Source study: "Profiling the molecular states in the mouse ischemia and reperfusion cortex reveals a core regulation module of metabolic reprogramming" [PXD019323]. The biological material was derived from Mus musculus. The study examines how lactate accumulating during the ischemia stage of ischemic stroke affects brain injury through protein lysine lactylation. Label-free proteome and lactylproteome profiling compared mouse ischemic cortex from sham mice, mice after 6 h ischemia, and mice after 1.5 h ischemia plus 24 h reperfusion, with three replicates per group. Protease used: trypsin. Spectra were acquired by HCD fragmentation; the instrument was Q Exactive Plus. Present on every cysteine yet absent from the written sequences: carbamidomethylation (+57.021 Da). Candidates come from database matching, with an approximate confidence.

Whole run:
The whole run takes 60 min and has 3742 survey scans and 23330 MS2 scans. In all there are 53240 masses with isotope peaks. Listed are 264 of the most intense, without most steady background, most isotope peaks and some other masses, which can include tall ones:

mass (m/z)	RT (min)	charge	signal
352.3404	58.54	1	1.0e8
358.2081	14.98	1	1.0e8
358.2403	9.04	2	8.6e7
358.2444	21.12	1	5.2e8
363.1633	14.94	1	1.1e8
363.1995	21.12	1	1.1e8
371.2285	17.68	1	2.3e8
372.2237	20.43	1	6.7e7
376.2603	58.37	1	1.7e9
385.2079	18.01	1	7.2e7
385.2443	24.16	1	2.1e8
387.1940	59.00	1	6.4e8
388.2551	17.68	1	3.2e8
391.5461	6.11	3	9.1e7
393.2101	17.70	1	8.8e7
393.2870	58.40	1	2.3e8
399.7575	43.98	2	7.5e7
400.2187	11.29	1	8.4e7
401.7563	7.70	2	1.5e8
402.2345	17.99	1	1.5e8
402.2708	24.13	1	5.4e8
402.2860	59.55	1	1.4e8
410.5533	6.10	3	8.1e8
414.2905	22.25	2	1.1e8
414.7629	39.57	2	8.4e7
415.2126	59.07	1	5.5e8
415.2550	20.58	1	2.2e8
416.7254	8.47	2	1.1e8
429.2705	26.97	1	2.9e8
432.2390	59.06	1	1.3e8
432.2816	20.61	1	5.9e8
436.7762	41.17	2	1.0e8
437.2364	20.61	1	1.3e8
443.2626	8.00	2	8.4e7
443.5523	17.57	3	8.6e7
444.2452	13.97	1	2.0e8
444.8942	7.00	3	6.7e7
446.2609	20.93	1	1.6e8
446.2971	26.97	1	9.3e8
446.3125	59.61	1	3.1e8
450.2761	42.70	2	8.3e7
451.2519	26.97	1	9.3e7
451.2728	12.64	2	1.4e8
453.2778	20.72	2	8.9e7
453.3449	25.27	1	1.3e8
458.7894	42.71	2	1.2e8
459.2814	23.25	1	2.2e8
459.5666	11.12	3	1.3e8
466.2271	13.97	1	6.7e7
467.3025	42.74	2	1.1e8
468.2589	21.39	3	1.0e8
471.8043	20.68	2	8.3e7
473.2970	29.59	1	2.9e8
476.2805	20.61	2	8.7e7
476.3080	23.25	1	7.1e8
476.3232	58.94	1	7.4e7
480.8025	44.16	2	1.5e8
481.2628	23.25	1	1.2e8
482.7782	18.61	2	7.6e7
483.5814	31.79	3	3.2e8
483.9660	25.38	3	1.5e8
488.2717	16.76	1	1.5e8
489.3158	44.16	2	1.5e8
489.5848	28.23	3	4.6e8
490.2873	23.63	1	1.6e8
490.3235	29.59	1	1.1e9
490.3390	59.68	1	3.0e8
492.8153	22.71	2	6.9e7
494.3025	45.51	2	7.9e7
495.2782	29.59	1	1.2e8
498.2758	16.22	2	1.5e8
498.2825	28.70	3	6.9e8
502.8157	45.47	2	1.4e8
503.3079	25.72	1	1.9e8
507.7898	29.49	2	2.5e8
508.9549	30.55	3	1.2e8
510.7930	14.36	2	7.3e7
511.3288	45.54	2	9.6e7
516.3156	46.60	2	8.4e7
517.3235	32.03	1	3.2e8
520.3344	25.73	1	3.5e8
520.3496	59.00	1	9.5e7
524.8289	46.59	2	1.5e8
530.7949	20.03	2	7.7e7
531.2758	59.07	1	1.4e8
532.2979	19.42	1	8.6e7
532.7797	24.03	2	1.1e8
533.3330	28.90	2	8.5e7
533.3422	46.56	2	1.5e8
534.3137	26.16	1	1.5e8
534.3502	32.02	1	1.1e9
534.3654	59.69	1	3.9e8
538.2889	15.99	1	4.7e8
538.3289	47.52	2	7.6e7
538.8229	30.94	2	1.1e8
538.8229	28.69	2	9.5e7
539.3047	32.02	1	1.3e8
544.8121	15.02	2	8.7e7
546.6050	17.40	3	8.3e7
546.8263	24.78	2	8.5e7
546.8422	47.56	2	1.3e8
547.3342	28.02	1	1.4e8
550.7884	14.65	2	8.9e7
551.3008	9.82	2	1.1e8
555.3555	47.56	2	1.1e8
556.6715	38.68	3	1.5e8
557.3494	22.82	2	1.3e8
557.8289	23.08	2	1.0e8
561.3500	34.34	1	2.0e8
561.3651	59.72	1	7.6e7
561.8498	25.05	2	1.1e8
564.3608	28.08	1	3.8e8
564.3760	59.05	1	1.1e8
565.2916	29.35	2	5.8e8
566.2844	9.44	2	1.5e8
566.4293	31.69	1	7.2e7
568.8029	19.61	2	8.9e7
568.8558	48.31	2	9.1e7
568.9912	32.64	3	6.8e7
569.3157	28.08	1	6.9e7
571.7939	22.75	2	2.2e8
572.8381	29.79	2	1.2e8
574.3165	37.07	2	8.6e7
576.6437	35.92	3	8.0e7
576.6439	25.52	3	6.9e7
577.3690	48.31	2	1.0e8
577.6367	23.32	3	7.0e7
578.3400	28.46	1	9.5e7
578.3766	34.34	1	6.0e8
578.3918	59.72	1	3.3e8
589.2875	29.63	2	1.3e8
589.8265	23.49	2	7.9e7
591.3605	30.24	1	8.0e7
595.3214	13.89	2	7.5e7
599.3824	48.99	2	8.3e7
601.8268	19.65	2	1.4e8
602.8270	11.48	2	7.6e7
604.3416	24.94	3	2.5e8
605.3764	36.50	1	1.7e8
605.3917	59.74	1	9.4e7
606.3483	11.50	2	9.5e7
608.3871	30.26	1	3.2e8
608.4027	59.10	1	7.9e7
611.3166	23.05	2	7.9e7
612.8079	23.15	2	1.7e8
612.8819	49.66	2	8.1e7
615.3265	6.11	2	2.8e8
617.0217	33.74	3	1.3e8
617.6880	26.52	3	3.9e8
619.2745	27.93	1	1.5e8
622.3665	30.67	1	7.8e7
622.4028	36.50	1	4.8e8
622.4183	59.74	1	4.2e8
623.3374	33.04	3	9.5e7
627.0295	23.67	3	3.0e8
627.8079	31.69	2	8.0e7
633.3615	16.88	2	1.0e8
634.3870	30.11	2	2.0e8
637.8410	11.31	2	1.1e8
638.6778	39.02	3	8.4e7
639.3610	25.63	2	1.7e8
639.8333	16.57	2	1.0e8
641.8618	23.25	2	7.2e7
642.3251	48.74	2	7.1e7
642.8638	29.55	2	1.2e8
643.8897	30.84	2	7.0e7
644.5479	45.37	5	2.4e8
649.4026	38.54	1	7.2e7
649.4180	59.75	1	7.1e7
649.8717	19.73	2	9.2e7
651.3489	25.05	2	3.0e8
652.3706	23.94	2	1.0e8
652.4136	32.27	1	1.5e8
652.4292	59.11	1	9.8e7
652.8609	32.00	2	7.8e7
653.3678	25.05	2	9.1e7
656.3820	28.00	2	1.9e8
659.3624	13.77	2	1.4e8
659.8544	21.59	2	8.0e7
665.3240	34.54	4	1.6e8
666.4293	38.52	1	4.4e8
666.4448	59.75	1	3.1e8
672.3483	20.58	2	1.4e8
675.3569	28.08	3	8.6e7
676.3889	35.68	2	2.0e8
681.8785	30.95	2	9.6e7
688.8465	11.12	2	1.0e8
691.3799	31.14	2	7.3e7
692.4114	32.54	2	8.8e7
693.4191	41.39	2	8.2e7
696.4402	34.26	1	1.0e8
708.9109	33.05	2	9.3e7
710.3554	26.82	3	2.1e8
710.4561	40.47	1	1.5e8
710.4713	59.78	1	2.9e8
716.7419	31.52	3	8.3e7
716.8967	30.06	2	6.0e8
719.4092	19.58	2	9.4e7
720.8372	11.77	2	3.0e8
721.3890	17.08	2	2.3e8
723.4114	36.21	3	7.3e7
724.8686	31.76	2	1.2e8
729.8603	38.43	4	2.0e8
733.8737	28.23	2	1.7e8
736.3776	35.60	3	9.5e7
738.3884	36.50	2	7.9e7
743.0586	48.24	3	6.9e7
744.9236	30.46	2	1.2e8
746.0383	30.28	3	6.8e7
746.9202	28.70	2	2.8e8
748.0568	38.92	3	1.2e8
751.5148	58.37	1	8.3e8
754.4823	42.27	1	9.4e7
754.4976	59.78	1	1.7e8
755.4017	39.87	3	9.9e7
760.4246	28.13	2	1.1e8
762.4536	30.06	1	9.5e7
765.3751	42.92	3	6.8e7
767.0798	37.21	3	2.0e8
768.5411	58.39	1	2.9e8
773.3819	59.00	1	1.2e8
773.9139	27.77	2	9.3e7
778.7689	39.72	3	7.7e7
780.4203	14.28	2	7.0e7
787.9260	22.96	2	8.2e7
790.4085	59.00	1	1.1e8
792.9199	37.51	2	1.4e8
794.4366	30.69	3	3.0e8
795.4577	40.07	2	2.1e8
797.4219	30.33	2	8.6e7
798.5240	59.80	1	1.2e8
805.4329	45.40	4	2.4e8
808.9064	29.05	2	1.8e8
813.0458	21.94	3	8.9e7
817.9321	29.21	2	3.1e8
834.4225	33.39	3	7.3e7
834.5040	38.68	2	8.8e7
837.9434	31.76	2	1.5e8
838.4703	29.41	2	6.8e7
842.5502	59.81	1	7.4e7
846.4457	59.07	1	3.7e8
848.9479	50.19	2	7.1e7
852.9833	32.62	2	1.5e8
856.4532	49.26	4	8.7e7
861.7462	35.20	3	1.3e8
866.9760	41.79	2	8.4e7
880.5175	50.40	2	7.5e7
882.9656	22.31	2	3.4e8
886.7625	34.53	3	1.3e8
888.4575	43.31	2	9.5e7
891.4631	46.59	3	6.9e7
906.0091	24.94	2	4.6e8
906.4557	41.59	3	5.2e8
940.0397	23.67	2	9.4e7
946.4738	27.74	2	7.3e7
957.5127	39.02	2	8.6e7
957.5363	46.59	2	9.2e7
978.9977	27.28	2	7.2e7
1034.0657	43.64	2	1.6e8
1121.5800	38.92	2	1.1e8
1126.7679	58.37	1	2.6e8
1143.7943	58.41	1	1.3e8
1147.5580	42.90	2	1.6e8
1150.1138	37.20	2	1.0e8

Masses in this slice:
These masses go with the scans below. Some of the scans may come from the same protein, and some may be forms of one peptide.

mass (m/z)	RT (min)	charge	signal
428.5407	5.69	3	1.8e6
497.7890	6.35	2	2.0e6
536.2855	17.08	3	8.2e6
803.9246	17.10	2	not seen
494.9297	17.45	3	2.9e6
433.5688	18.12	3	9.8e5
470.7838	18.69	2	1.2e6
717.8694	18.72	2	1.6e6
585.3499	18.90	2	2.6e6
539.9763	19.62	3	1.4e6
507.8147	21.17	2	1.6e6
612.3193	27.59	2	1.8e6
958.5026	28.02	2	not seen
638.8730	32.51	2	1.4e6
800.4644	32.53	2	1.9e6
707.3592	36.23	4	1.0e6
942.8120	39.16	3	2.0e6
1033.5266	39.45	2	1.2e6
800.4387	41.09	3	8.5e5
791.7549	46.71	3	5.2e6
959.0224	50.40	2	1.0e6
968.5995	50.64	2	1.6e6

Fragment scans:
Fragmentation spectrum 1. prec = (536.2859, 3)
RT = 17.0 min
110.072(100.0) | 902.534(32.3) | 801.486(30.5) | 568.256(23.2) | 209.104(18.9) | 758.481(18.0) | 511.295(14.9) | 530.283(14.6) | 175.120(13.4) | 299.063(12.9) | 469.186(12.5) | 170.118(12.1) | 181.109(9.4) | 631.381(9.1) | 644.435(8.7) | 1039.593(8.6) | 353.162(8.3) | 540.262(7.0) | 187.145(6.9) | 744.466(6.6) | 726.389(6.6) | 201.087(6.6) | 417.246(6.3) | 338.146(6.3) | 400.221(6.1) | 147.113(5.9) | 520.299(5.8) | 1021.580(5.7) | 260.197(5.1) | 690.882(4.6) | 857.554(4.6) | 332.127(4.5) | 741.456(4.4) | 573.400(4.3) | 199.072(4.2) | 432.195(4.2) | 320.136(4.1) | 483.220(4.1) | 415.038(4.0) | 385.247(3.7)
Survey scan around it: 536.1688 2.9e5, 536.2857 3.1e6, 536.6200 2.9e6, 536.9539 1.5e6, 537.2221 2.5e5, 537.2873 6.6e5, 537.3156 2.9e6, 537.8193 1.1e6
Peak assignments: 175.120 is y1 +R; 417.246 is y3 +LE; 631.381 is y4 +K[hydroxyisobutyryl]; 744.466 is y5 +L; 801.486 is y6 +G; 902.534 is y7 +T; 1039.593 is y8 +H; 520.299 is y8^2; 209.104 is b2 +HA; 338.146 is b3 +E; 469.186 is b4 +M; 568.256 is b5 +V; 353.162 is b6^2 +H; 432.195 is b8^2 +TG; 400.221 is y3-NH3; 1021.580 is y8-H2O; 511.295 is y8-H2O^2; 726.389 is y12-H2O^2; 320.136 is b3-H2O; 181.109 is a2; 540.262 is a5; 530.283 is precursor-H2O^3; 201.087 is internal AE; 332.127 is internal AEM; 385.247 is internal GLK[hydroxyisobutyryl]; 110.072 is imm. H
Sequence: HAEMVHTGLK[hydroxyisobutyryl]LER 0.90
Protein: Adenylyl cyclase-associated protein 1 (Cap1, P40124)

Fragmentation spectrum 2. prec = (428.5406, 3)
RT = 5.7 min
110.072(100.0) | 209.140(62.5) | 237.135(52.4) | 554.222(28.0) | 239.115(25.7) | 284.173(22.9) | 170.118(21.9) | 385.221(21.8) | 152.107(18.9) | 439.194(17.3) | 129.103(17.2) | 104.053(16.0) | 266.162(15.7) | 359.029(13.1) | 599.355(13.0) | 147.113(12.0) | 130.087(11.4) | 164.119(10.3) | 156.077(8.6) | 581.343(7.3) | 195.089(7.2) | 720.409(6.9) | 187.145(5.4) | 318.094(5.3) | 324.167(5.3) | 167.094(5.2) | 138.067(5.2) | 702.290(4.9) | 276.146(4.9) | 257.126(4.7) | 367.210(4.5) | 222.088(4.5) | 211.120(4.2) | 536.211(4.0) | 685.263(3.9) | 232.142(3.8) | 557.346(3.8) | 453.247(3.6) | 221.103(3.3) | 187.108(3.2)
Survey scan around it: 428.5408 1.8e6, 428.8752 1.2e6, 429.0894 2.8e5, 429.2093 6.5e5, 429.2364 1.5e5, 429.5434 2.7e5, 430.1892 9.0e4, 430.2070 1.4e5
Peak assignments: 147.113 is y1 +K; 284.173 is y2 +H; 385.221 is y3 +T; 599.355 is y4 +K[hydroxyisobutyryl]; 237.135 is b2 +HV; 324.167 is b3 +S; 439.194 is b4 +D; 554.222 is b5 +D; 685.263 is b6 +M; 129.103 is y1-H2O; 130.087 is y1-NH3; 266.162 is y2-H2O; 367.210 is y3-H2O; 581.343 is y4-H2O; 536.211 is b5-H2O; 209.140 is a2; 187.108 is internal VS; 211.120 is internal TH-CO; 221.103 is internal TH-H2O; 239.115 is internal TH; 318.094 is internal SDD; 453.247 is internal K[hydroxyisobutyryl]TH; 104.053 is imm. M; 110.072 is imm. H
Sequence: HVSDDMK[hydroxyisobutyryl]THK 0.90
Protein: Adenylyl cyclase-associated protein 1 (Cap1, P40124)

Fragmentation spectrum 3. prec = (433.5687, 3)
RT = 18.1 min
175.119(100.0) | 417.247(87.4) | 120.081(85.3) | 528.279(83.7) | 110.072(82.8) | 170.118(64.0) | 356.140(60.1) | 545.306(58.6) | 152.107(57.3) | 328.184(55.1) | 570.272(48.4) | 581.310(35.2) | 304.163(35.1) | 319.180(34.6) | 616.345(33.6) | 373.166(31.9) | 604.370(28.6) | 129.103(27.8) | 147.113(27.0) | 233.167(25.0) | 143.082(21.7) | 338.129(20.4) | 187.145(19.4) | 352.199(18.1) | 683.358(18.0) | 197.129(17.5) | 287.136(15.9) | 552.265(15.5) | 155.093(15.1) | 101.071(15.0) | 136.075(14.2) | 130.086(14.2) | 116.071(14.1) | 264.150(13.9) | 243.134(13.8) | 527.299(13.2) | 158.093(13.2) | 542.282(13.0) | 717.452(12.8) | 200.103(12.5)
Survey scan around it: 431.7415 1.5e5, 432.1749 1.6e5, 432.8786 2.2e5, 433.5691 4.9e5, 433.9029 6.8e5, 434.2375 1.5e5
Peak assignments: 175.119 is y1 +R; 304.163 is y2 +E; 417.247 is y3 +L; 545.306 is y4 +Q; 616.345 is y5 +A; 356.140 is b3 +SMH; 570.272 is b4 +K[hydroxyisobutyryl]; 683.358 is b5 +L; 158.093 is y1-NH3; 287.136 is y2-NH3; 527.299 is y4-H2O; 528.279 is y4-NH3; 264.150 is y4-H2O^2; 338.129 is b3-H2O; 552.265 is b4-H2O; 200.103 is internal AQ; 243.134 is internal LE; 352.199 is internal HK[hydroxyisobutyryl]; 101.071 is imm. Q; 110.072 is imm. H
Sequence: SMHK[hydroxyisobutyryl]LAQLER 0.90
Protein: Leucine-rich repeat-containing protein 7 (Lrrc7, Q80TE7)

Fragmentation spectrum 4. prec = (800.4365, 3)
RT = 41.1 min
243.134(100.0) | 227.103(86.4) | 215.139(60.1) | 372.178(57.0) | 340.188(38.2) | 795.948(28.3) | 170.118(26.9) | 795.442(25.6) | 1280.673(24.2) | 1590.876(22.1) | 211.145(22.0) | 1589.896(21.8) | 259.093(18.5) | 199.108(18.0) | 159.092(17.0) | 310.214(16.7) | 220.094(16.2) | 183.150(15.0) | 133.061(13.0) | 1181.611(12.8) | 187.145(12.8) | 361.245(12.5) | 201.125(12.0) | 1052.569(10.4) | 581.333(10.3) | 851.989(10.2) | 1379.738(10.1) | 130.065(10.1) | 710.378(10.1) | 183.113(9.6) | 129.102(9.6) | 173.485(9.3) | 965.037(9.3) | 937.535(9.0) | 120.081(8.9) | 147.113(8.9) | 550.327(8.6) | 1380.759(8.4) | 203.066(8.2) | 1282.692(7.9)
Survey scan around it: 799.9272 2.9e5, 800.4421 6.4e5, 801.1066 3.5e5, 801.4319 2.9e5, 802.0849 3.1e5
Peak assignments: 147.113 is y1 +K; 361.245 is y2 +K[hydroxyisobutyryl]; 581.333 is y4 +GY; 710.378 is y5 +E; 937.535 is y7 +KV; 1052.569 is y8 +D; 1181.611 is y9 +E; 1280.673 is y10 +V; 1379.738 is y11 +V; 1589.896 is y13 +PL; 795.442 is y13^2; 851.989 is y14^2 +L; 965.037 is y16^2 +PE; 243.134 is b2 +IE; 372.178 is b3 +E; 1590.876 is b14; 795.948 is b14^2; 129.102 is y1-H2O; 215.139 is a2; 183.150 is internal LP-CO; 199.108 is internal PE-CO; 211.145 is internal LP; 227.103 is internal PE; 259.093 is internal EE; 310.214 is internal PLV; 340.188 is internal PEL; 550.327 is internal PELPL
Sequence: IEEVPELPLVVEDKVEGYK[hydroxyisobutyryl]K 0.90
Protein: Large ribosomal subunit protein uL4 (Rpl4, Q9D8E6)

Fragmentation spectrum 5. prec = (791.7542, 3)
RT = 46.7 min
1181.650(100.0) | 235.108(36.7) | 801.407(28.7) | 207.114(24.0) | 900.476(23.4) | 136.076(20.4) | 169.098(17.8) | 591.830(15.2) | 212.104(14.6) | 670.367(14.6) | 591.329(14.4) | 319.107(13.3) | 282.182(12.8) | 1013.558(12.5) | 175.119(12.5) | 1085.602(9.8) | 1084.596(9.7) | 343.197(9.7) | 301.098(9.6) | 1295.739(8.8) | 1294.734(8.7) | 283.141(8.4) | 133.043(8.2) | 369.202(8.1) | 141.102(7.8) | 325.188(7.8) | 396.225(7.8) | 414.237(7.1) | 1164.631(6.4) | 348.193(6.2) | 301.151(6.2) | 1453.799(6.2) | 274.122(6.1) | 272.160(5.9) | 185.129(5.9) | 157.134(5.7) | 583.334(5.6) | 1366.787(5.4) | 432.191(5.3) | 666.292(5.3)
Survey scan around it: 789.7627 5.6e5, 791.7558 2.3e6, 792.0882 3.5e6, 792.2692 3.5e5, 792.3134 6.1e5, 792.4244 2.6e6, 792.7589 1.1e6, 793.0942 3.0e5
Peak assignments: 175.119 is y1 +R; 369.202 is y3 +GH; 583.334 is y4 +K[hydroxyisobutyryl]; 670.367 is y5 +S; 801.407 is y6 +M; 900.476 is y7 +V; 1013.558 is y8 +L; 1084.596 is y9 +A; 1181.650 is y10 +P; 591.329 is y10^2; 1294.734 is y11 +L; 235.108 is b2 +YA; 348.193 is b3 +I; 666.292 is b6 +CSA; 1164.631 is y10-NH3; 207.114 is a2; 141.102 is internal PA-CO; 157.134 is internal AI-CO; 169.098 is internal PA; 185.129 is internal AI; 272.160 is internal K[hydroxyisobutyryl]G; 274.122 is internal IC; 282.182 is internal ALP; 301.098 is internal CSA-H2O; 301.151 is internal AASA; 319.107 is internal CSA; 343.197 is internal SALA; 432.191 is internal AICS; 133.043 is imm. C(cam); 136.076 is imm. Y; 591.830 is y10^2 13C; 1085.602 is y9 13C; 1295.739 is y11 13C
Sequence: YAICSALAASALPALVMSK[hydroxyisobutyryl]GHR 0.90
Protein: Large ribosomal subunit protein uL4 (Rpl4, Q9D8E6)

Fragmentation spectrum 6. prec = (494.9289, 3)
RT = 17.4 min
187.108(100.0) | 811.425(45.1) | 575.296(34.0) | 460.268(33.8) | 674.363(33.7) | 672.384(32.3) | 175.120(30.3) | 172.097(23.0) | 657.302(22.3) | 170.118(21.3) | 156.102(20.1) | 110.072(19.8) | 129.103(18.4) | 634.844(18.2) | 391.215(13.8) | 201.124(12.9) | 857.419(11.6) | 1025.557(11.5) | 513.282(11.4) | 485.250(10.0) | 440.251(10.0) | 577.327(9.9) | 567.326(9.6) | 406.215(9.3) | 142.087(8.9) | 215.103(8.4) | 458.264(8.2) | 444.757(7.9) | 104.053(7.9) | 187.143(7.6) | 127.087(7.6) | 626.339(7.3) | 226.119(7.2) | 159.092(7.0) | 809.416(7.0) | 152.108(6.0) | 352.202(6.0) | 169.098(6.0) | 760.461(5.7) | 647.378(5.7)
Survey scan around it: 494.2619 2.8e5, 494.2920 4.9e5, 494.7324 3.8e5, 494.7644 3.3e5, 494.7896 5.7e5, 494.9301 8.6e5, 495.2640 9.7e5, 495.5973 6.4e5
Peak assignments: 175.120 is y1 +R; 460.268 is y3 +WV; 575.296 is y4 +D; 674.363 is y5 +V; 811.425 is y6 +H; 406.215 is y6^2; 1025.557 is y7 +K[hydroxyisobutyryl]; 513.282 is y7^2; 577.327 is y8^2 +K; 634.844 is y9^2 +D; 215.103 is b2 +DV; 809.416 is b6; 187.108 is a2; 458.264 is internal DKK[hydroxyisobutyryl]; 110.072 is imm. H; 159.092 is imm. W
Sequence: DVDKK[hydroxyisobutyryl]HVDWVR 0.90
Protein: Adenylyl cyclase-associated protein 1 (Cap1, P40124)

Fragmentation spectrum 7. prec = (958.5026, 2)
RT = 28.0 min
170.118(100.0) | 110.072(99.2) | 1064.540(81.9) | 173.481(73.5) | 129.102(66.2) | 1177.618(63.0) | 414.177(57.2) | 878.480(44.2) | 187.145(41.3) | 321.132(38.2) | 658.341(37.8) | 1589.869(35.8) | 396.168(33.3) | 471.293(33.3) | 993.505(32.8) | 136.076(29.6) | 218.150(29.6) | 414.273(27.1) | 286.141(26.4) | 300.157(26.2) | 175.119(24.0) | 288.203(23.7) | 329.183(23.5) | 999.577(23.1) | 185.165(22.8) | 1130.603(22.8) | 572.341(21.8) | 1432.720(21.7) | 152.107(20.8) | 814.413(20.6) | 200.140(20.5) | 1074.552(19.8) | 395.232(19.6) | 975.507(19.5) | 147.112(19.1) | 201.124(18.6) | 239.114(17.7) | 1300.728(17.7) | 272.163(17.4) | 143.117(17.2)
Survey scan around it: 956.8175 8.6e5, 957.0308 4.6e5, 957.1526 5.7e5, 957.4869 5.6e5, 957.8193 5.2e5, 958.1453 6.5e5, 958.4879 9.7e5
Peak assignments: 147.112 is y1 +K; 218.150 is y2 +A; 414.273 is y4 +PV; 471.293 is y5 +G; 572.341 is y6 +T; 1300.728 is y12; 414.177 is b3 +EFH; 129.102 is y1-H2O; 200.140 is y2-H2O; 201.124 is y2-NH3; 396.168 is b3-H2O; 272.163 is internal TGL; 110.072 is imm. H
Sequence: EFHTTGLAWSK[hydroxyisobutyryl]TGPVAK 0.85
Protein: Adenylyl cyclase-associated protein 1 (Cap1, P40124)

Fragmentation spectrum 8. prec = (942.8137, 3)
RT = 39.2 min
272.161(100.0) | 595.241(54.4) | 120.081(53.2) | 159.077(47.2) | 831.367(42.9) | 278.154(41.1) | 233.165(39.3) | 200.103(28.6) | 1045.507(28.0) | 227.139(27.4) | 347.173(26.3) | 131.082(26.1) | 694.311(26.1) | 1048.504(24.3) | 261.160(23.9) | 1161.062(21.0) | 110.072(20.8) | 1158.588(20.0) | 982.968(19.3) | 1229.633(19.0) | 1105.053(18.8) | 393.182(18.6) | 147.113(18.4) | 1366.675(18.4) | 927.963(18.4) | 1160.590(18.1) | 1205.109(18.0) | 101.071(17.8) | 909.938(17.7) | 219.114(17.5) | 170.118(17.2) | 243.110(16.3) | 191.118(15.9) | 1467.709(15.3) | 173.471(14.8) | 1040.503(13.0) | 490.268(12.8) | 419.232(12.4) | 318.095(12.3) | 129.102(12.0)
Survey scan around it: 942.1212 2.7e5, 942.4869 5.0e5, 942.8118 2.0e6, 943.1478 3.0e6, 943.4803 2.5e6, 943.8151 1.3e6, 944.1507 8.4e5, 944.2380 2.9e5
Peak assignments: 147.113 is y1 +K; 278.154 is y2 +M; 393.182 is y3 +D; 595.241 is y5 +SD; 694.311 is y6 +V; 831.367 is y7 +H; 1045.507 is y8 +K[hydroxyisobutyryl]; 1158.588 is y9 +L; 1229.633 is y10 +A; 1366.675 is y11 +H; 1048.504 is y18^2; 1105.053 is y19^2 +I; 159.077 is b2 +SA; 272.161 is b3 +L; 419.232 is b4 +F; 490.268 is b5 +A; 129.102 is y1-H2O; 982.968 is y17-NH3^2; 131.082 is a2; 191.118 is internal FA-CO; 200.103 is internal AQ; 219.114 is internal FA; 233.165 is internal LF-CO; 243.110 is internal NQ; 261.160 is internal LF; 318.095 is internal SDD; 347.173 is internal FAQ; 101.071 is imm. Q; 110.072 is imm. H; 120.081 is imm. F
Sequence: SALFAQINQGESITHALK[hydroxyisobutyryl]HVSDDMK 0.90
Protein: Adenylyl cyclase-associated protein 1 (Cap1, P40124)

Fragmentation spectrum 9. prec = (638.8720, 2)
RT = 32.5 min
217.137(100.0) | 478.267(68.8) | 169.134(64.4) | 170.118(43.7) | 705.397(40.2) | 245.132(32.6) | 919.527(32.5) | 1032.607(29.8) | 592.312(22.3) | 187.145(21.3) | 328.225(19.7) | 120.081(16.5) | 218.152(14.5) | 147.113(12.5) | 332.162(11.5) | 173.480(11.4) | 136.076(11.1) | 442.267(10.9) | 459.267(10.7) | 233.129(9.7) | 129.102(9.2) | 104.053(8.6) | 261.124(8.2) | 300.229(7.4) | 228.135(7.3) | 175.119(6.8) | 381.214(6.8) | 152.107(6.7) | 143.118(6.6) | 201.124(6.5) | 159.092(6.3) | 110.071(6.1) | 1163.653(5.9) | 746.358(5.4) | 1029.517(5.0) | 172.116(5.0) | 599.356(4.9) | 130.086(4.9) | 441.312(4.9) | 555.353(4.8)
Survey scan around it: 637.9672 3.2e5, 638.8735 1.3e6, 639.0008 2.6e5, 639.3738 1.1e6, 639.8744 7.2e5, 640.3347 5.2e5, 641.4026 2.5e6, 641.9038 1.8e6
Peak assignments: 147.113 is y1 +K; 218.152 is y2 +A; 381.214 is y3 +Y; 478.267 is y4 +P; 592.312 is y5 +N; 705.397 is y6 +L; 919.527 is y7 +K[hydroxyisobutyryl]; 1032.607 is y8 +L; 1163.653 is y9 +M; 245.132 is b2 +IM; 129.102 is y1-H2O; 130.086 is y1-NH3; 201.124 is y2-NH3; 217.137 is a2; 228.135 is internal LN; 233.129 is internal PY-CO; 261.124 is internal PY; 300.229 is internal LK[hydroxyisobutyryl]-CO; 328.225 is internal LK[hydroxyisobutyryl]; 332.162 is internal PYA; 441.312 is internal LK[hydroxyisobutyryl]L; 442.267 is internal K[hydroxyisobutyryl]LN; 459.267 is internal MLK[hydroxyisobutyryl]; 555.353 is internal LK[hydroxyisobutyryl]LN; 104.053 is imm. M; 136.076 is imm. Y
Sequence: IMLK[hydroxyisobutyryl]LNPYAK 0.90
Protein: Large ribosomal subunit protein uL4 (Rpl4, Q9D8E6)

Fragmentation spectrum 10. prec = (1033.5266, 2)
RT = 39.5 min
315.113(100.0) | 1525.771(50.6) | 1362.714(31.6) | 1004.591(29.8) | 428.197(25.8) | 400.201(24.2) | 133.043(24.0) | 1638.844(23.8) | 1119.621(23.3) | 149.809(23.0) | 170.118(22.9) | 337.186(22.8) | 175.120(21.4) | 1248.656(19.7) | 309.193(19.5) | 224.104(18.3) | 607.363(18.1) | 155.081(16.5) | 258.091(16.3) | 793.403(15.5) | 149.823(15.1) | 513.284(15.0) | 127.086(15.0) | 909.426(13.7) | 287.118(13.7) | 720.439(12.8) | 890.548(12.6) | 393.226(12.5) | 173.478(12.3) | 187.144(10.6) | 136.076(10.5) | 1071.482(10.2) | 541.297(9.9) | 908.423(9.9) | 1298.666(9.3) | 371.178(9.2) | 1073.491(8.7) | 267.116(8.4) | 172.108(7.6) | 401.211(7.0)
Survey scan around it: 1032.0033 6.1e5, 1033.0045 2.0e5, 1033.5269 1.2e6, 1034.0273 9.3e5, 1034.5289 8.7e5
Peak assignments: 175.120 is y1 +R; 393.226 is y3 +AF; 607.363 is y4 +K[hydroxyisobutyryl]; 720.439 is y5 +I; 890.548 is y7 +GI; 1004.591 is y8 +N; 1119.621 is y9 +D; 1248.656 is y10 +E; 1362.714 is y11 +N; 1525.771 is y12 +Y; 1638.844 is y13 +I; 155.081 is b2 +GP; 315.113 is b3 +C; 428.197 is b4 +I; 127.086 is a2; 287.118 is a3; 400.201 is a4; 258.091 is internal PC; 371.178 is internal PCI; 133.043 is imm. C(cam); 136.076 is imm. Y
Sequence: GPCIIYNEDNGIIK[hydroxyisobutyryl]AFR 0.90
Protein: Large ribosomal subunit protein uL4 (Rpl4, Q9D8E6)

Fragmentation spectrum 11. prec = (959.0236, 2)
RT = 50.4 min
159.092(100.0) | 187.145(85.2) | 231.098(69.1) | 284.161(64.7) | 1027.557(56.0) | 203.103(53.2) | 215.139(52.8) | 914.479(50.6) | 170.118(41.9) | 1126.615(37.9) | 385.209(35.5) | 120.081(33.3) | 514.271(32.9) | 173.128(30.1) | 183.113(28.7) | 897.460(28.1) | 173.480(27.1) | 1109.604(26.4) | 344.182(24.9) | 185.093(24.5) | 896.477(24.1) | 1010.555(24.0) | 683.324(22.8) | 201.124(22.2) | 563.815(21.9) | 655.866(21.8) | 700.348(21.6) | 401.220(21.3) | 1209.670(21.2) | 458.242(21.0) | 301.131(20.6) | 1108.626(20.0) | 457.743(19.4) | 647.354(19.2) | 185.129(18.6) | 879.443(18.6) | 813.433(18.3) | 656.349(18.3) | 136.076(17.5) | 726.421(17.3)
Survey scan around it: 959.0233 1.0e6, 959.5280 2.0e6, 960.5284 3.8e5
Peak assignments: 215.139 is b2 +TL; 401.220 is b3 +W; 700.348 is b6 +NGQ; 914.479 is b7 +K[hydroxyisobutyryl]; 1027.557 is b8 +L; 1126.615 is b9 +V; 563.815 is b9^2; 683.324 is b6-NH3; 896.477 is b7-H2O; 897.460 is b7-NH3; 1108.626 is b9-H2O; 1109.604 is b9-NH3; 1209.670 is b10-H2O; 655.866 is b11-H2O^2; 656.349 is b11-NH3^2; 187.145 is a2; 173.128 is internal VT-CO; 183.113 is internal VT-H2O; 185.093 is internal TT-H2O; 185.129 is internal IA; 201.124 is internal VT; 203.103 is internal TT; 231.098 is internal TE; 301.131 is internal WN; 344.182 is internal TEI; 159.092 is imm. W
Sequence: TLWNGQK[hydroxyisobutyryl]LVTTVTEIAG 0.40
Protein: Adenylyl cyclase-associated protein 1 (Cap1, P40124), if the peptide is right

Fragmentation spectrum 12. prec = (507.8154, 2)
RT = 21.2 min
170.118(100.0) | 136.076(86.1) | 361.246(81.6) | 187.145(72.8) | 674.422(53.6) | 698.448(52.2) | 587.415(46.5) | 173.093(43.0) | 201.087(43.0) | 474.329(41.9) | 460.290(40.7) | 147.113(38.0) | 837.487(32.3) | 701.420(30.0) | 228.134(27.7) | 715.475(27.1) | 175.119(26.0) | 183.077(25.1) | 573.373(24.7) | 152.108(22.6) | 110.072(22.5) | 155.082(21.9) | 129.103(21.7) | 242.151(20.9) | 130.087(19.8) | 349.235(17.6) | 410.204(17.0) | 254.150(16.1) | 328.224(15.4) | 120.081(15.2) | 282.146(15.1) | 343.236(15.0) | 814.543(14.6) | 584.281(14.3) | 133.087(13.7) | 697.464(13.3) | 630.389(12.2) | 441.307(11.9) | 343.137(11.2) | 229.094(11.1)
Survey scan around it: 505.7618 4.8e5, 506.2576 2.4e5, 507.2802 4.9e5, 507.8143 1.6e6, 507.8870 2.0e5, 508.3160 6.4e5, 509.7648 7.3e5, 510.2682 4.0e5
Peak assignments: 147.113 is y1 +K; 361.246 is y2 +K[hydroxyisobutyryl]; 474.329 is y3 +L; 587.415 is y4 +L; 715.475 is y5 +Q; 814.543 is y6 +V; 201.087 is b2 +EA; 129.103 is y1-H2O; 130.087 is y1-NH3; 343.236 is y2-H2O; 698.448 is y5-NH3; 183.077 is b2-H2O; 282.146 is b3-H2O; 410.204 is b4-H2O; 173.093 is a2; 441.307 is internal LLK[hydroxyisobutyryl]
Sequence: EAVQLLK[hydroxyisobutyryl]K 0.90
Protein: Large ribosomal subunit protein uL4 (Rpl4, Q9D8E6)

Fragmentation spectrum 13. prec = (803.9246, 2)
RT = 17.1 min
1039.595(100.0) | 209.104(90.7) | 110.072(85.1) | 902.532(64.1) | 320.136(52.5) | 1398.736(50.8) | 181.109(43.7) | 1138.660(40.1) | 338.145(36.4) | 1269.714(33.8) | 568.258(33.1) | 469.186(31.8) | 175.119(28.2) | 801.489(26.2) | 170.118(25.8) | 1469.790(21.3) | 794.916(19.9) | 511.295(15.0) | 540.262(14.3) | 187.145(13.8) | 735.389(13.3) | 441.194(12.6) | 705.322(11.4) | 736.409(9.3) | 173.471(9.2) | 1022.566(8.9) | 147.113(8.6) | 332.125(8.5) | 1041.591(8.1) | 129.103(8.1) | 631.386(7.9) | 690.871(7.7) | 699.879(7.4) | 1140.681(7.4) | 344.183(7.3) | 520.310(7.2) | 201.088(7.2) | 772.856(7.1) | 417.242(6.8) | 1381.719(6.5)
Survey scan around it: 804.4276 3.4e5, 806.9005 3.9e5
Same neutral mass as scan 1, at another charge and at about the same time. Recurring here: scan 1's b4, b5, y1, y3, y4, y6, y7 and y8.
Peak assignments: 175.119 is y1 +R; 417.242 is y3 +LE; 631.386 is y4 +K[hydroxyisobutyryl]; 801.489 is y6 +GL; 902.532 is y7 +T; 1039.595 is y8 +H; 1138.660 is y9 +V; 1269.714 is y10 +M; 1398.736 is y11 +E; 699.879 is y11^2; 1469.790 is y12 +A; 735.389 is y12^2; 209.104 is b2 +HA; 338.145 is b3 +E; 469.186 is b4 +M; 568.258 is b5 +V; 705.322 is b6 +H; 1022.566 is y8-NH3; 511.295 is y8-H2O^2; 1381.719 is y11-NH3; 690.871 is y11-H2O^2; 320.136 is b3-H2O; 181.109 is a2; 441.194 is a4; 540.262 is a5; 794.916 is precursor-H2O^2; 201.088 is internal AE; 110.072 is imm. H
Sequence: HAEMVHTGLK[hydroxyisobutyryl]LER 0.90
Protein: Adenylyl cyclase-associated protein 1 (Cap1, P40124)

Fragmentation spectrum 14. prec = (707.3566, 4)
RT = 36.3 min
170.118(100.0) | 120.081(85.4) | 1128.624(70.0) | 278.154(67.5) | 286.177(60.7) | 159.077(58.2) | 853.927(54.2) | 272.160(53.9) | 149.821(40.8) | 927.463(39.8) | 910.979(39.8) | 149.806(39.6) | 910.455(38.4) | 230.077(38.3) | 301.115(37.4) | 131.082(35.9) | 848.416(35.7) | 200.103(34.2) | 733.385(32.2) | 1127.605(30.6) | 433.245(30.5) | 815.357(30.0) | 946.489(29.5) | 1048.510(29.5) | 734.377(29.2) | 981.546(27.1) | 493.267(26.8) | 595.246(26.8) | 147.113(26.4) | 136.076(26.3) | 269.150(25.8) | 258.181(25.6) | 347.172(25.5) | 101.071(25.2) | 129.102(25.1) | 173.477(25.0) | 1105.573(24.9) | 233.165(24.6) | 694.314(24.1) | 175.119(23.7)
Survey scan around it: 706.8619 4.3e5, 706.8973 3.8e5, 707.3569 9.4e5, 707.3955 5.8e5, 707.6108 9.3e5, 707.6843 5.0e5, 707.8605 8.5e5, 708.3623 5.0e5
Peak assignments: 147.113 is y1 +K; 278.154 is y2 +M; 595.246 is y5 +SDD; 694.314 is y6 +V; 734.377 is y12^2; 927.463 is y16^2; 1048.510 is y18^2 +NQ; 159.077 is b2 +SA; 272.160 is b3 +L; 129.102 is y1-H2O; 131.082 is a2; 347.172 is internal FAQ; 101.071 is imm. Q; 120.081 is imm. F
Sequence: SALFAQINQGESITHALK[hydroxyisobutyryl]HVSDDMK 0.35
Protein: Adenylyl cyclase-associated protein 1 (Cap1, P40124), if the peptide is right

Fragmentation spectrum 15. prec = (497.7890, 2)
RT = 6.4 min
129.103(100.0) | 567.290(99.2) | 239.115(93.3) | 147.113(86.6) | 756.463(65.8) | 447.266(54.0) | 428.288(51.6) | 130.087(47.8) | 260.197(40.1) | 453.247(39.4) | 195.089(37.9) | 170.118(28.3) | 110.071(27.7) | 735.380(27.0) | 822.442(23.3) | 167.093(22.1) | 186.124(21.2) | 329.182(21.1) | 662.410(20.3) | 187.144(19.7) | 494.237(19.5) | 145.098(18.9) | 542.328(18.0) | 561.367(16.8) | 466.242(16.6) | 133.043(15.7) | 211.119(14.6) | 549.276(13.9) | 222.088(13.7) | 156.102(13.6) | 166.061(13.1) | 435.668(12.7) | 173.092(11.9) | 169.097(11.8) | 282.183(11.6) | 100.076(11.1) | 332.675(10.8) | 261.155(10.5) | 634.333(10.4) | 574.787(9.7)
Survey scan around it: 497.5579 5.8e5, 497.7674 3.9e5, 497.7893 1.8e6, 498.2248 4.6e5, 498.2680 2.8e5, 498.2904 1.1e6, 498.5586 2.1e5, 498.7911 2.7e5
Peak assignments: 147.113 is y1 +K; 260.197 is y2 +L; 428.288 is y4 +PA; 542.328 is y5 +N; 756.463 is y6 +K[hydroxyisobutyryl]; 447.266 is y7^2 +H; 239.115 is b2 +TH; 453.247 is b3 +K[hydroxyisobutyryl]; 567.290 is b4 +N; 332.675 is b5^2 +P; 735.380 is b6 +A; 129.103 is y1-H2O; 130.087 is y1-NH3; 549.276 is b4-H2O; 211.119 is a2; 169.097 is internal PA; 282.183 is internal PAL; 329.182 is internal K[hydroxyisobutyryl]N; 466.242 is internal HK[hydroxyisobutyryl]N; 110.071 is imm. H
Sequence: THK[hydroxyisobutyryl]NPALK 0.90
Protein: Adenylyl cyclase-associated protein 1 (Cap1, P40124)

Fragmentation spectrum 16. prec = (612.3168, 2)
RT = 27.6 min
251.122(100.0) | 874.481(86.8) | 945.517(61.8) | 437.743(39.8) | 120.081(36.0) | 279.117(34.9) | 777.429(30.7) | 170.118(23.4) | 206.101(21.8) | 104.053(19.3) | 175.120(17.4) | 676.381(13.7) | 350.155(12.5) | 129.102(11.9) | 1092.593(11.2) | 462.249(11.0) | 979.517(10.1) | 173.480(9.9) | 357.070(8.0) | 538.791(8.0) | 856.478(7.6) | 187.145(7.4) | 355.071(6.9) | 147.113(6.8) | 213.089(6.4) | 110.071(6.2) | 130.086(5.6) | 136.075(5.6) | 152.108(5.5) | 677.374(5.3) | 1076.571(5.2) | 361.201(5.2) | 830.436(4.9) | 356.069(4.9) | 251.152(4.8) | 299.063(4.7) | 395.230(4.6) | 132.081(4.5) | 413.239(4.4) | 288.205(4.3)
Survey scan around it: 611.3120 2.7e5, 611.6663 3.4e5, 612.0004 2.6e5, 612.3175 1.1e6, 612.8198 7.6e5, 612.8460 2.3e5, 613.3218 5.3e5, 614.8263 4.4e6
Peak assignments: 175.120 is y1 +R; 361.201 is y2 +W; 462.249 is y3 +T; 676.381 is y4 +K[hydroxyisobutyryl]; 777.429 is y5 +T; 874.481 is y6 +P; 437.743 is y6^2; 945.517 is y7 +A; 1092.593 is y8 +F; 279.117 is b2 +MF; 350.155 is b3 +A; 856.478 is y6-H2O; 251.122 is a2; 395.230 is internal PTK[hydroxyisobutyryl]-H2O; 413.239 is internal PTK[hydroxyisobutyryl]; 104.053 is imm. M; 120.081 is imm. F
Sequence: MFAPTK[hydroxyisobutyryl]TWR 0.90
Protein: Large ribosomal subunit protein uL4 (Rpl4, Q9D8E6)

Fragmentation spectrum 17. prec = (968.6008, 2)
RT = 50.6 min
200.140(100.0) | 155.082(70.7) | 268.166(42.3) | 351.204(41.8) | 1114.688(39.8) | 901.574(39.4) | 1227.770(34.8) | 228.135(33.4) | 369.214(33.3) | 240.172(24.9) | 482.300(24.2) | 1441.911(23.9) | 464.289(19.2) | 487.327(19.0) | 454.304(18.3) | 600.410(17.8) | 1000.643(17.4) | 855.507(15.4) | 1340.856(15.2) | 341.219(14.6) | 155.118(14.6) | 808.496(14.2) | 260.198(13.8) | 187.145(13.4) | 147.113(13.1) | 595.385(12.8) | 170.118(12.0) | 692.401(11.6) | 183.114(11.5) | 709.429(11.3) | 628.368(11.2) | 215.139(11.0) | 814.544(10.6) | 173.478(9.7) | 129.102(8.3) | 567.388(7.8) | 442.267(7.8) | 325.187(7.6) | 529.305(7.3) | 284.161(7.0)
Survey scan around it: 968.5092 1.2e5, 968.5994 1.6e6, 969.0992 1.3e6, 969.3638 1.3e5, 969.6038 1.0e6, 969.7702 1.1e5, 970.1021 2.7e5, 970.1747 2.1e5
Peak assignments: 147.113 is y1 +K; 260.198 is y2 +L; 487.327 is y4 +NI; 600.410 is y5 +L; 814.544 is y6 +K[hydroxyisobutyryl]; 901.574 is y7 +S; 1000.643 is y8 +V; 1114.688 is y9 +N; 1227.770 is y10 +L; 1340.856 is y11 +L; 1441.911 is y12 +T; 228.135 is b2 +NI; 325.187 is b3 +P; 709.429 is b7; 129.102 is y1-H2O; 692.401 is b7-NH3; 200.140 is a2; 155.082 is internal PG; 187.145 is internal IT-CO; 215.139 is internal IT; 268.166 is internal IPG; 341.219 is internal LLN; 369.214 is internal PGIT; 442.267 is internal K[hydroxyisobutyryl]LN; 454.304 is internal LNIL; 482.300 is internal PGITL; 595.385 is internal PGITLL
Sequence: NIPGITLLNVSK[hydroxyisobutyryl]LNILK 0.90
Protein: Large ribosomal subunit protein uL4 (Rpl4, Q9D8E6)

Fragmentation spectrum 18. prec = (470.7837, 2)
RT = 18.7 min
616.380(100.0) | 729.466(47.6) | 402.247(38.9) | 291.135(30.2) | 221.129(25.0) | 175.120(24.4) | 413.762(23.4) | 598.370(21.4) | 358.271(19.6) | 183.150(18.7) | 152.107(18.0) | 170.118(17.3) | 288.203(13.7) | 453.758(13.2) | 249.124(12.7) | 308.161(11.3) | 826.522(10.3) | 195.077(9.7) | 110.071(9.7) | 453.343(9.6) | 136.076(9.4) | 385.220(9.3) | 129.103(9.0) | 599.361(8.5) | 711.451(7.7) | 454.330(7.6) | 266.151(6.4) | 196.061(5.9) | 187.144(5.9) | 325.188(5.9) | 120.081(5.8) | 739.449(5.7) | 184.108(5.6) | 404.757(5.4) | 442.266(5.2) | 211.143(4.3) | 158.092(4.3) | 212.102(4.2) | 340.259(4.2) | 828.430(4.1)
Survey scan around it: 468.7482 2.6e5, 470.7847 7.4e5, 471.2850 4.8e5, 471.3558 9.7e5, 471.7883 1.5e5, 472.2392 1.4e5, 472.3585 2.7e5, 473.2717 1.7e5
Peak assignments: 175.120 is y1 +R; 288.203 is y2 +L; 402.247 is y3 +N; 616.380 is y4 +K[hydroxyisobutyryl]; 729.466 is y5 +L; 826.522 is y6 +P; 413.762 is y6^2; 212.102 is b2 +NP; 325.188 is b3 +L; 158.092 is y1-NH3; 385.220 is y3-NH3; 598.370 is y4-H2O; 195.077 is b2-NH3; 308.161 is b3-NH3; 184.108 is a2; 183.150 is internal PL-CO; 211.143 is internal PL; 442.266 is internal LK[hydroxyisobutyryl]N
Sequence: NPLK[hydroxyisobutyryl]NLR 0.90
Protein: Large ribosomal subunit protein uL4 (Rpl4, Q9D8E6) (or a close relative)

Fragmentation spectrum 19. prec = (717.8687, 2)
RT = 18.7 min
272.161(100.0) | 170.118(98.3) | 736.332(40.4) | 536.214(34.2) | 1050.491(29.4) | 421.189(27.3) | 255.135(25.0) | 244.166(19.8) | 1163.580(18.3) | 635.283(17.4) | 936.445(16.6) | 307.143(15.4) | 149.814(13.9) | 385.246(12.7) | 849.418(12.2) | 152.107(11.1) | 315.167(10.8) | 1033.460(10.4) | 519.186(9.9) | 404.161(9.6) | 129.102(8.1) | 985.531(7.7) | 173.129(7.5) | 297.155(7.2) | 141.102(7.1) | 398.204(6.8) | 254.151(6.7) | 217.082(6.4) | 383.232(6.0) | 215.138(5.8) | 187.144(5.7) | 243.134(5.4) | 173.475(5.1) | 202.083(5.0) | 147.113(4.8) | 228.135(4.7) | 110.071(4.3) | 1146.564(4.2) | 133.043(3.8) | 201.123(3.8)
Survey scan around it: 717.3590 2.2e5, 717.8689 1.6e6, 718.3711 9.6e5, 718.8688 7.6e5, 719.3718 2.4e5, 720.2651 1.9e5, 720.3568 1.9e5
Peak assignments: 147.113 is y1 +K; 307.143 is y2 +C; 421.189 is y3 +N; 536.214 is y4 +D; 635.283 is y5 +V; 736.332 is y6 +T; 849.418 is y7 +I; 936.445 is y8 +S; 1050.491 is y9 +N; 1163.580 is y10 +I; 272.161 is b2 +GK[hydroxyisobutyryl]; 385.246 is b3 +I; 129.102 is y1-H2O; 404.161 is y3-NH3; 519.186 is y4-NH3; 1033.460 is y9-NH3; 254.151 is b2-H2O; 255.135 is b2-NH3; 244.166 is a2; 173.129 is internal SI-CO; 187.144 is internal IT-CO; 201.123 is internal SI; 202.083 is internal NS; 215.138 is internal IT; 228.135 is internal IN; 297.155 is internal INS-H2O; 315.167 is internal INS; 133.043 is imm. C(cam)
Sequence: GK[hydroxyisobutyryl]INSITVDNCK 0.90
Protein: Adenylyl cyclase-associated protein 1 (Cap1, P40124)

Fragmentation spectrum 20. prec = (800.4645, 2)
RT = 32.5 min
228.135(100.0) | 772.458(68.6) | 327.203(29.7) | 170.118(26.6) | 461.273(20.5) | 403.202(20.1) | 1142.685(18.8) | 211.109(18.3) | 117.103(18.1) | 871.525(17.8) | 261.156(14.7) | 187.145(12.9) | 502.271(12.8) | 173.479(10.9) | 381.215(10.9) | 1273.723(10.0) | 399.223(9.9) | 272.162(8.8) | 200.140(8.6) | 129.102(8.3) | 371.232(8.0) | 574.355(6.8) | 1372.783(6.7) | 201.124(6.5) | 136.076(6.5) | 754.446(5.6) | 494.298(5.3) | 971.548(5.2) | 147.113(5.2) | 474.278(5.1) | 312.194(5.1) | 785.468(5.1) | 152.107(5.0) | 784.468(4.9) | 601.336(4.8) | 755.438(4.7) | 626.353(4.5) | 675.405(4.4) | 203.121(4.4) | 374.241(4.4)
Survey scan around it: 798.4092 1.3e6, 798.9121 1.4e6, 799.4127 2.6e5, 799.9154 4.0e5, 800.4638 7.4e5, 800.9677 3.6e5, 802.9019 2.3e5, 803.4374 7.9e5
Peak assignments: 147.113 is y1 +K; 261.156 is y2 +N; 374.241 is y3 +I; 461.273 is y4 +S; 574.355 is y5 +I; 675.405 is y6 +T; 772.458 is y7 +P; 871.525 is y8 +V; 1142.685 is y10 +GK[hydroxyisobutyryl]; 1273.723 is y11 +M; 1372.783 is y12 +V; 228.135 is b2 +VQ; 327.203 is b3 +V; 129.102 is y1-H2O; 754.446 is y7-H2O; 755.438 is y7-NH3; 211.109 is b2-NH3; 200.140 is a2; 201.124 is internal IS; 272.162 is internal GK[hydroxyisobutyryl]; 312.194 is internal PTI; 371.232 is internal GK[hydroxyisobutyryl]V; 399.223 is internal PTIS; 403.202 is internal MGK[hydroxyisobutyryl]; 502.271 is internal VMGK[hydroxyisobutyryl]; 626.353 is internal PTISIN
Sequence: VQVMGK[hydroxyisobutyryl]VPTISINK 0.90
Protein: Adenylyl cyclase-associated protein 1 (Cap1, P40124)

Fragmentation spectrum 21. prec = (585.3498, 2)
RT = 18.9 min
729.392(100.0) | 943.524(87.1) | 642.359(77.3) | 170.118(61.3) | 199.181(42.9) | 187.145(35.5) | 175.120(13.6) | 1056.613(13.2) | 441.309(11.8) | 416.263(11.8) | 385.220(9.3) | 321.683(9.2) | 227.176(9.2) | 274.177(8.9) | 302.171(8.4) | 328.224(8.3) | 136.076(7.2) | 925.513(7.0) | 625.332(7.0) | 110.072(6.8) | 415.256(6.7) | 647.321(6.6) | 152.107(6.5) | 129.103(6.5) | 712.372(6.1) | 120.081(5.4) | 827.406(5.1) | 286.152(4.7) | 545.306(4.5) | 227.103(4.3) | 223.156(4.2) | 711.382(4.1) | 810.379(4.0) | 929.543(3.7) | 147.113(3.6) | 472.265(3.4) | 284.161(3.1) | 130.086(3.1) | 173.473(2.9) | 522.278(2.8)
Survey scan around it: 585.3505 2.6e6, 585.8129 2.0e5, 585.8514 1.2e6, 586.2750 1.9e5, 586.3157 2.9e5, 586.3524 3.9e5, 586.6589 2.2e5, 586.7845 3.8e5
Peak assignments: 175.120 is y1 +R; 416.263 is y3 +IQ; 545.306 is y4 +E; 642.359 is y5 +P; 321.683 is y5^2; 729.392 is y6 +S; 943.524 is y7 +K[hydroxyisobutyryl]; 472.265 is y7^2; 1056.613 is y8 +L; 227.176 is b2 +IL; 441.309 is b3 +K[hydroxyisobutyryl]; 286.152 is y2-NH3; 625.332 is y5-NH3; 711.382 is y6-H2O; 925.513 is y7-H2O; 199.181 is a2; 227.103 is internal PE; 274.177 is internal K[hydroxyisobutyryl]S-CO; 284.161 is internal K[hydroxyisobutyryl]S-H2O; 302.171 is internal K[hydroxyisobutyryl]S; 328.224 is internal LK[hydroxyisobutyryl]; 415.256 is internal LK[hydroxyisobutyryl]S
Sequence: ILK[hydroxyisobutyryl]SPEIQR 0.90
Protein: Large ribosomal subunit protein uL4 (Rpl4, Q9D8E6)

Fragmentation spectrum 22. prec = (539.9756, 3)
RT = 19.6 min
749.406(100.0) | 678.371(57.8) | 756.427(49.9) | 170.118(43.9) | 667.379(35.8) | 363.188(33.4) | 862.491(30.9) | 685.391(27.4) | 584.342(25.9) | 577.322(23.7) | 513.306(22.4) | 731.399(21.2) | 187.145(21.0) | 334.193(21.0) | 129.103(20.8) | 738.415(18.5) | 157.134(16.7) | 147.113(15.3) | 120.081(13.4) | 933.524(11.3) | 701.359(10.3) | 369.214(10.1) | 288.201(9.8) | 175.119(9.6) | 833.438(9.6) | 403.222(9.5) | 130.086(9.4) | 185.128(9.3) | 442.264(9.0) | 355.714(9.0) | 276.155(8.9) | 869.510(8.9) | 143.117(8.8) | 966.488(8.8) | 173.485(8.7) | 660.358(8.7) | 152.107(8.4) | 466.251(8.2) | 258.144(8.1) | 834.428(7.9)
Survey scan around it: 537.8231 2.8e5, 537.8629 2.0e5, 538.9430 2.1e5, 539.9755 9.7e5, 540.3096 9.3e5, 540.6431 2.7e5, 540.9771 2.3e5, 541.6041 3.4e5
Peak assignments: 147.113 is y1 +K; 276.155 is y2 +E; 363.188 is y3 +S; 577.322 is y4 +K[hydroxyisobutyryl]; 678.371 is y5 +T; 749.406 is y6 +A; 862.491 is y7 +L; 933.524 is y8 +A; 442.264 is b4; 513.306 is b5 +A; 584.342 is b6 +A; 685.391 is b7 +T; 756.427 is b8 +A; 869.510 is b9 +L; 129.103 is y1-H2O; 130.086 is y1-NH3; 258.144 is y2-H2O; 660.358 is y5-H2O; 731.399 is y6-H2O; 667.379 is b7-H2O; 334.193 is b7-H2O^2; 738.415 is b8-H2O; 157.134 is internal AL-CO; 185.128 is internal AL; 403.222 is internal TK[hydroxyisobutyryl]S
Sequence: KLEAAATALATK[hydroxyisobutyryl]SEK 0.90
Protein: Large ribosomal subunit protein uL4 (Rpl4, Q9D8E6)

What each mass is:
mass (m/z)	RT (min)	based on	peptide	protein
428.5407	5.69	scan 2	HVSDDMK[hydroxyisobutyryl]THK	Cap1
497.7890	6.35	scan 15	THK[hydroxyisobutyryl]NPALK	Cap1
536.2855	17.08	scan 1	HAEMVHTGLK[hydroxyisobutyryl]LER	Cap1
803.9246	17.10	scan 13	HAEMVHTGLK[hydroxyisobutyryl]LER	Cap1
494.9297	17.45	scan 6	DVDKK[hydroxyisobutyryl]HVDWVR	Cap1
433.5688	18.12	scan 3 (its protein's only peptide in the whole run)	SMHK[hydroxyisobutyryl]LAQLER	Lrrc7 (rests on one peptide)
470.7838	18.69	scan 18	NPLK[hydroxyisobutyryl]NLR	Rpl4 (or a close relative)
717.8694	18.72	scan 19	GK[hydroxyisobutyryl]INSITVDNCK	Cap1
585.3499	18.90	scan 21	ILK[hydroxyisobutyryl]SPEIQR	Rpl4
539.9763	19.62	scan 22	KLEAAATALATK[hydroxyisobutyryl]SEK	Rpl4
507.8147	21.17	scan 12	EAVQLLK[hydroxyisobutyryl]K	Rpl4
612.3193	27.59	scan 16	MFAPTK[hydroxyisobutyryl]TWR	Rpl4
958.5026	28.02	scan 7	EFHTTGLAWSK[hydroxyisobutyryl]TGPVAK	Cap1
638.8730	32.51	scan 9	IMLK[hydroxyisobutyryl]LNPYAK	Rpl4
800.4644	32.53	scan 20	VQVMGK[hydroxyisobutyryl]VPTISINK	Cap1
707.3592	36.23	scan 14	SALFAQINQGESITHALK[hydroxyisobutyryl]HVSDDMK (only a guess)	Cap1, if the peptide is right
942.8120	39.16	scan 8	SALFAQINQGESITHALK[hydroxyisobutyryl]HVSDDMK	Cap1
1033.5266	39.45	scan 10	GPCIIYNEDNGIIK[hydroxyisobutyryl]AFR	Rpl4
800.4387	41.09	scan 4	IEEVPELPLVVEDKVEGYK[hydroxyisobutyryl]K	Rpl4
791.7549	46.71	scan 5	YAICSALAASALPALVMSK[hydroxyisobutyryl]GHR	Rpl4
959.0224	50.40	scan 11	TLWNGQK[hydroxyisobutyryl]LVTTVTEIAG (only a guess)	Cap1, if the peptide is right
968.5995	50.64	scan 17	NIPGITLLNVSK[hydroxyisobutyryl]LNILK	Rpl4

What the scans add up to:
- Scans 1, 2, 6, 7, 8, 13, 15, 19 and 20: 8 peptides of Adenylyl cyclase-associated protein 1 (Cap1, P40124). These scans cover residues 71-83, 173-183, 198-214, 254-286, 364-375 and 398-411 of its 474 residues. Scans 11 and 14 may belong here too.
- Scans 4, 5, 9, 10, 12, 16, 17, 18, 21 and 22: 10 peptides of Large ribosomal subunit protein uL4 (Rpl4, Q9D8E6). These scans cover residues 101-109, 122-163, 166-173, 206-239, 292-300, 317-333 and 353-367 of its 419 residues. 1 of the peptides could also come from a close relative.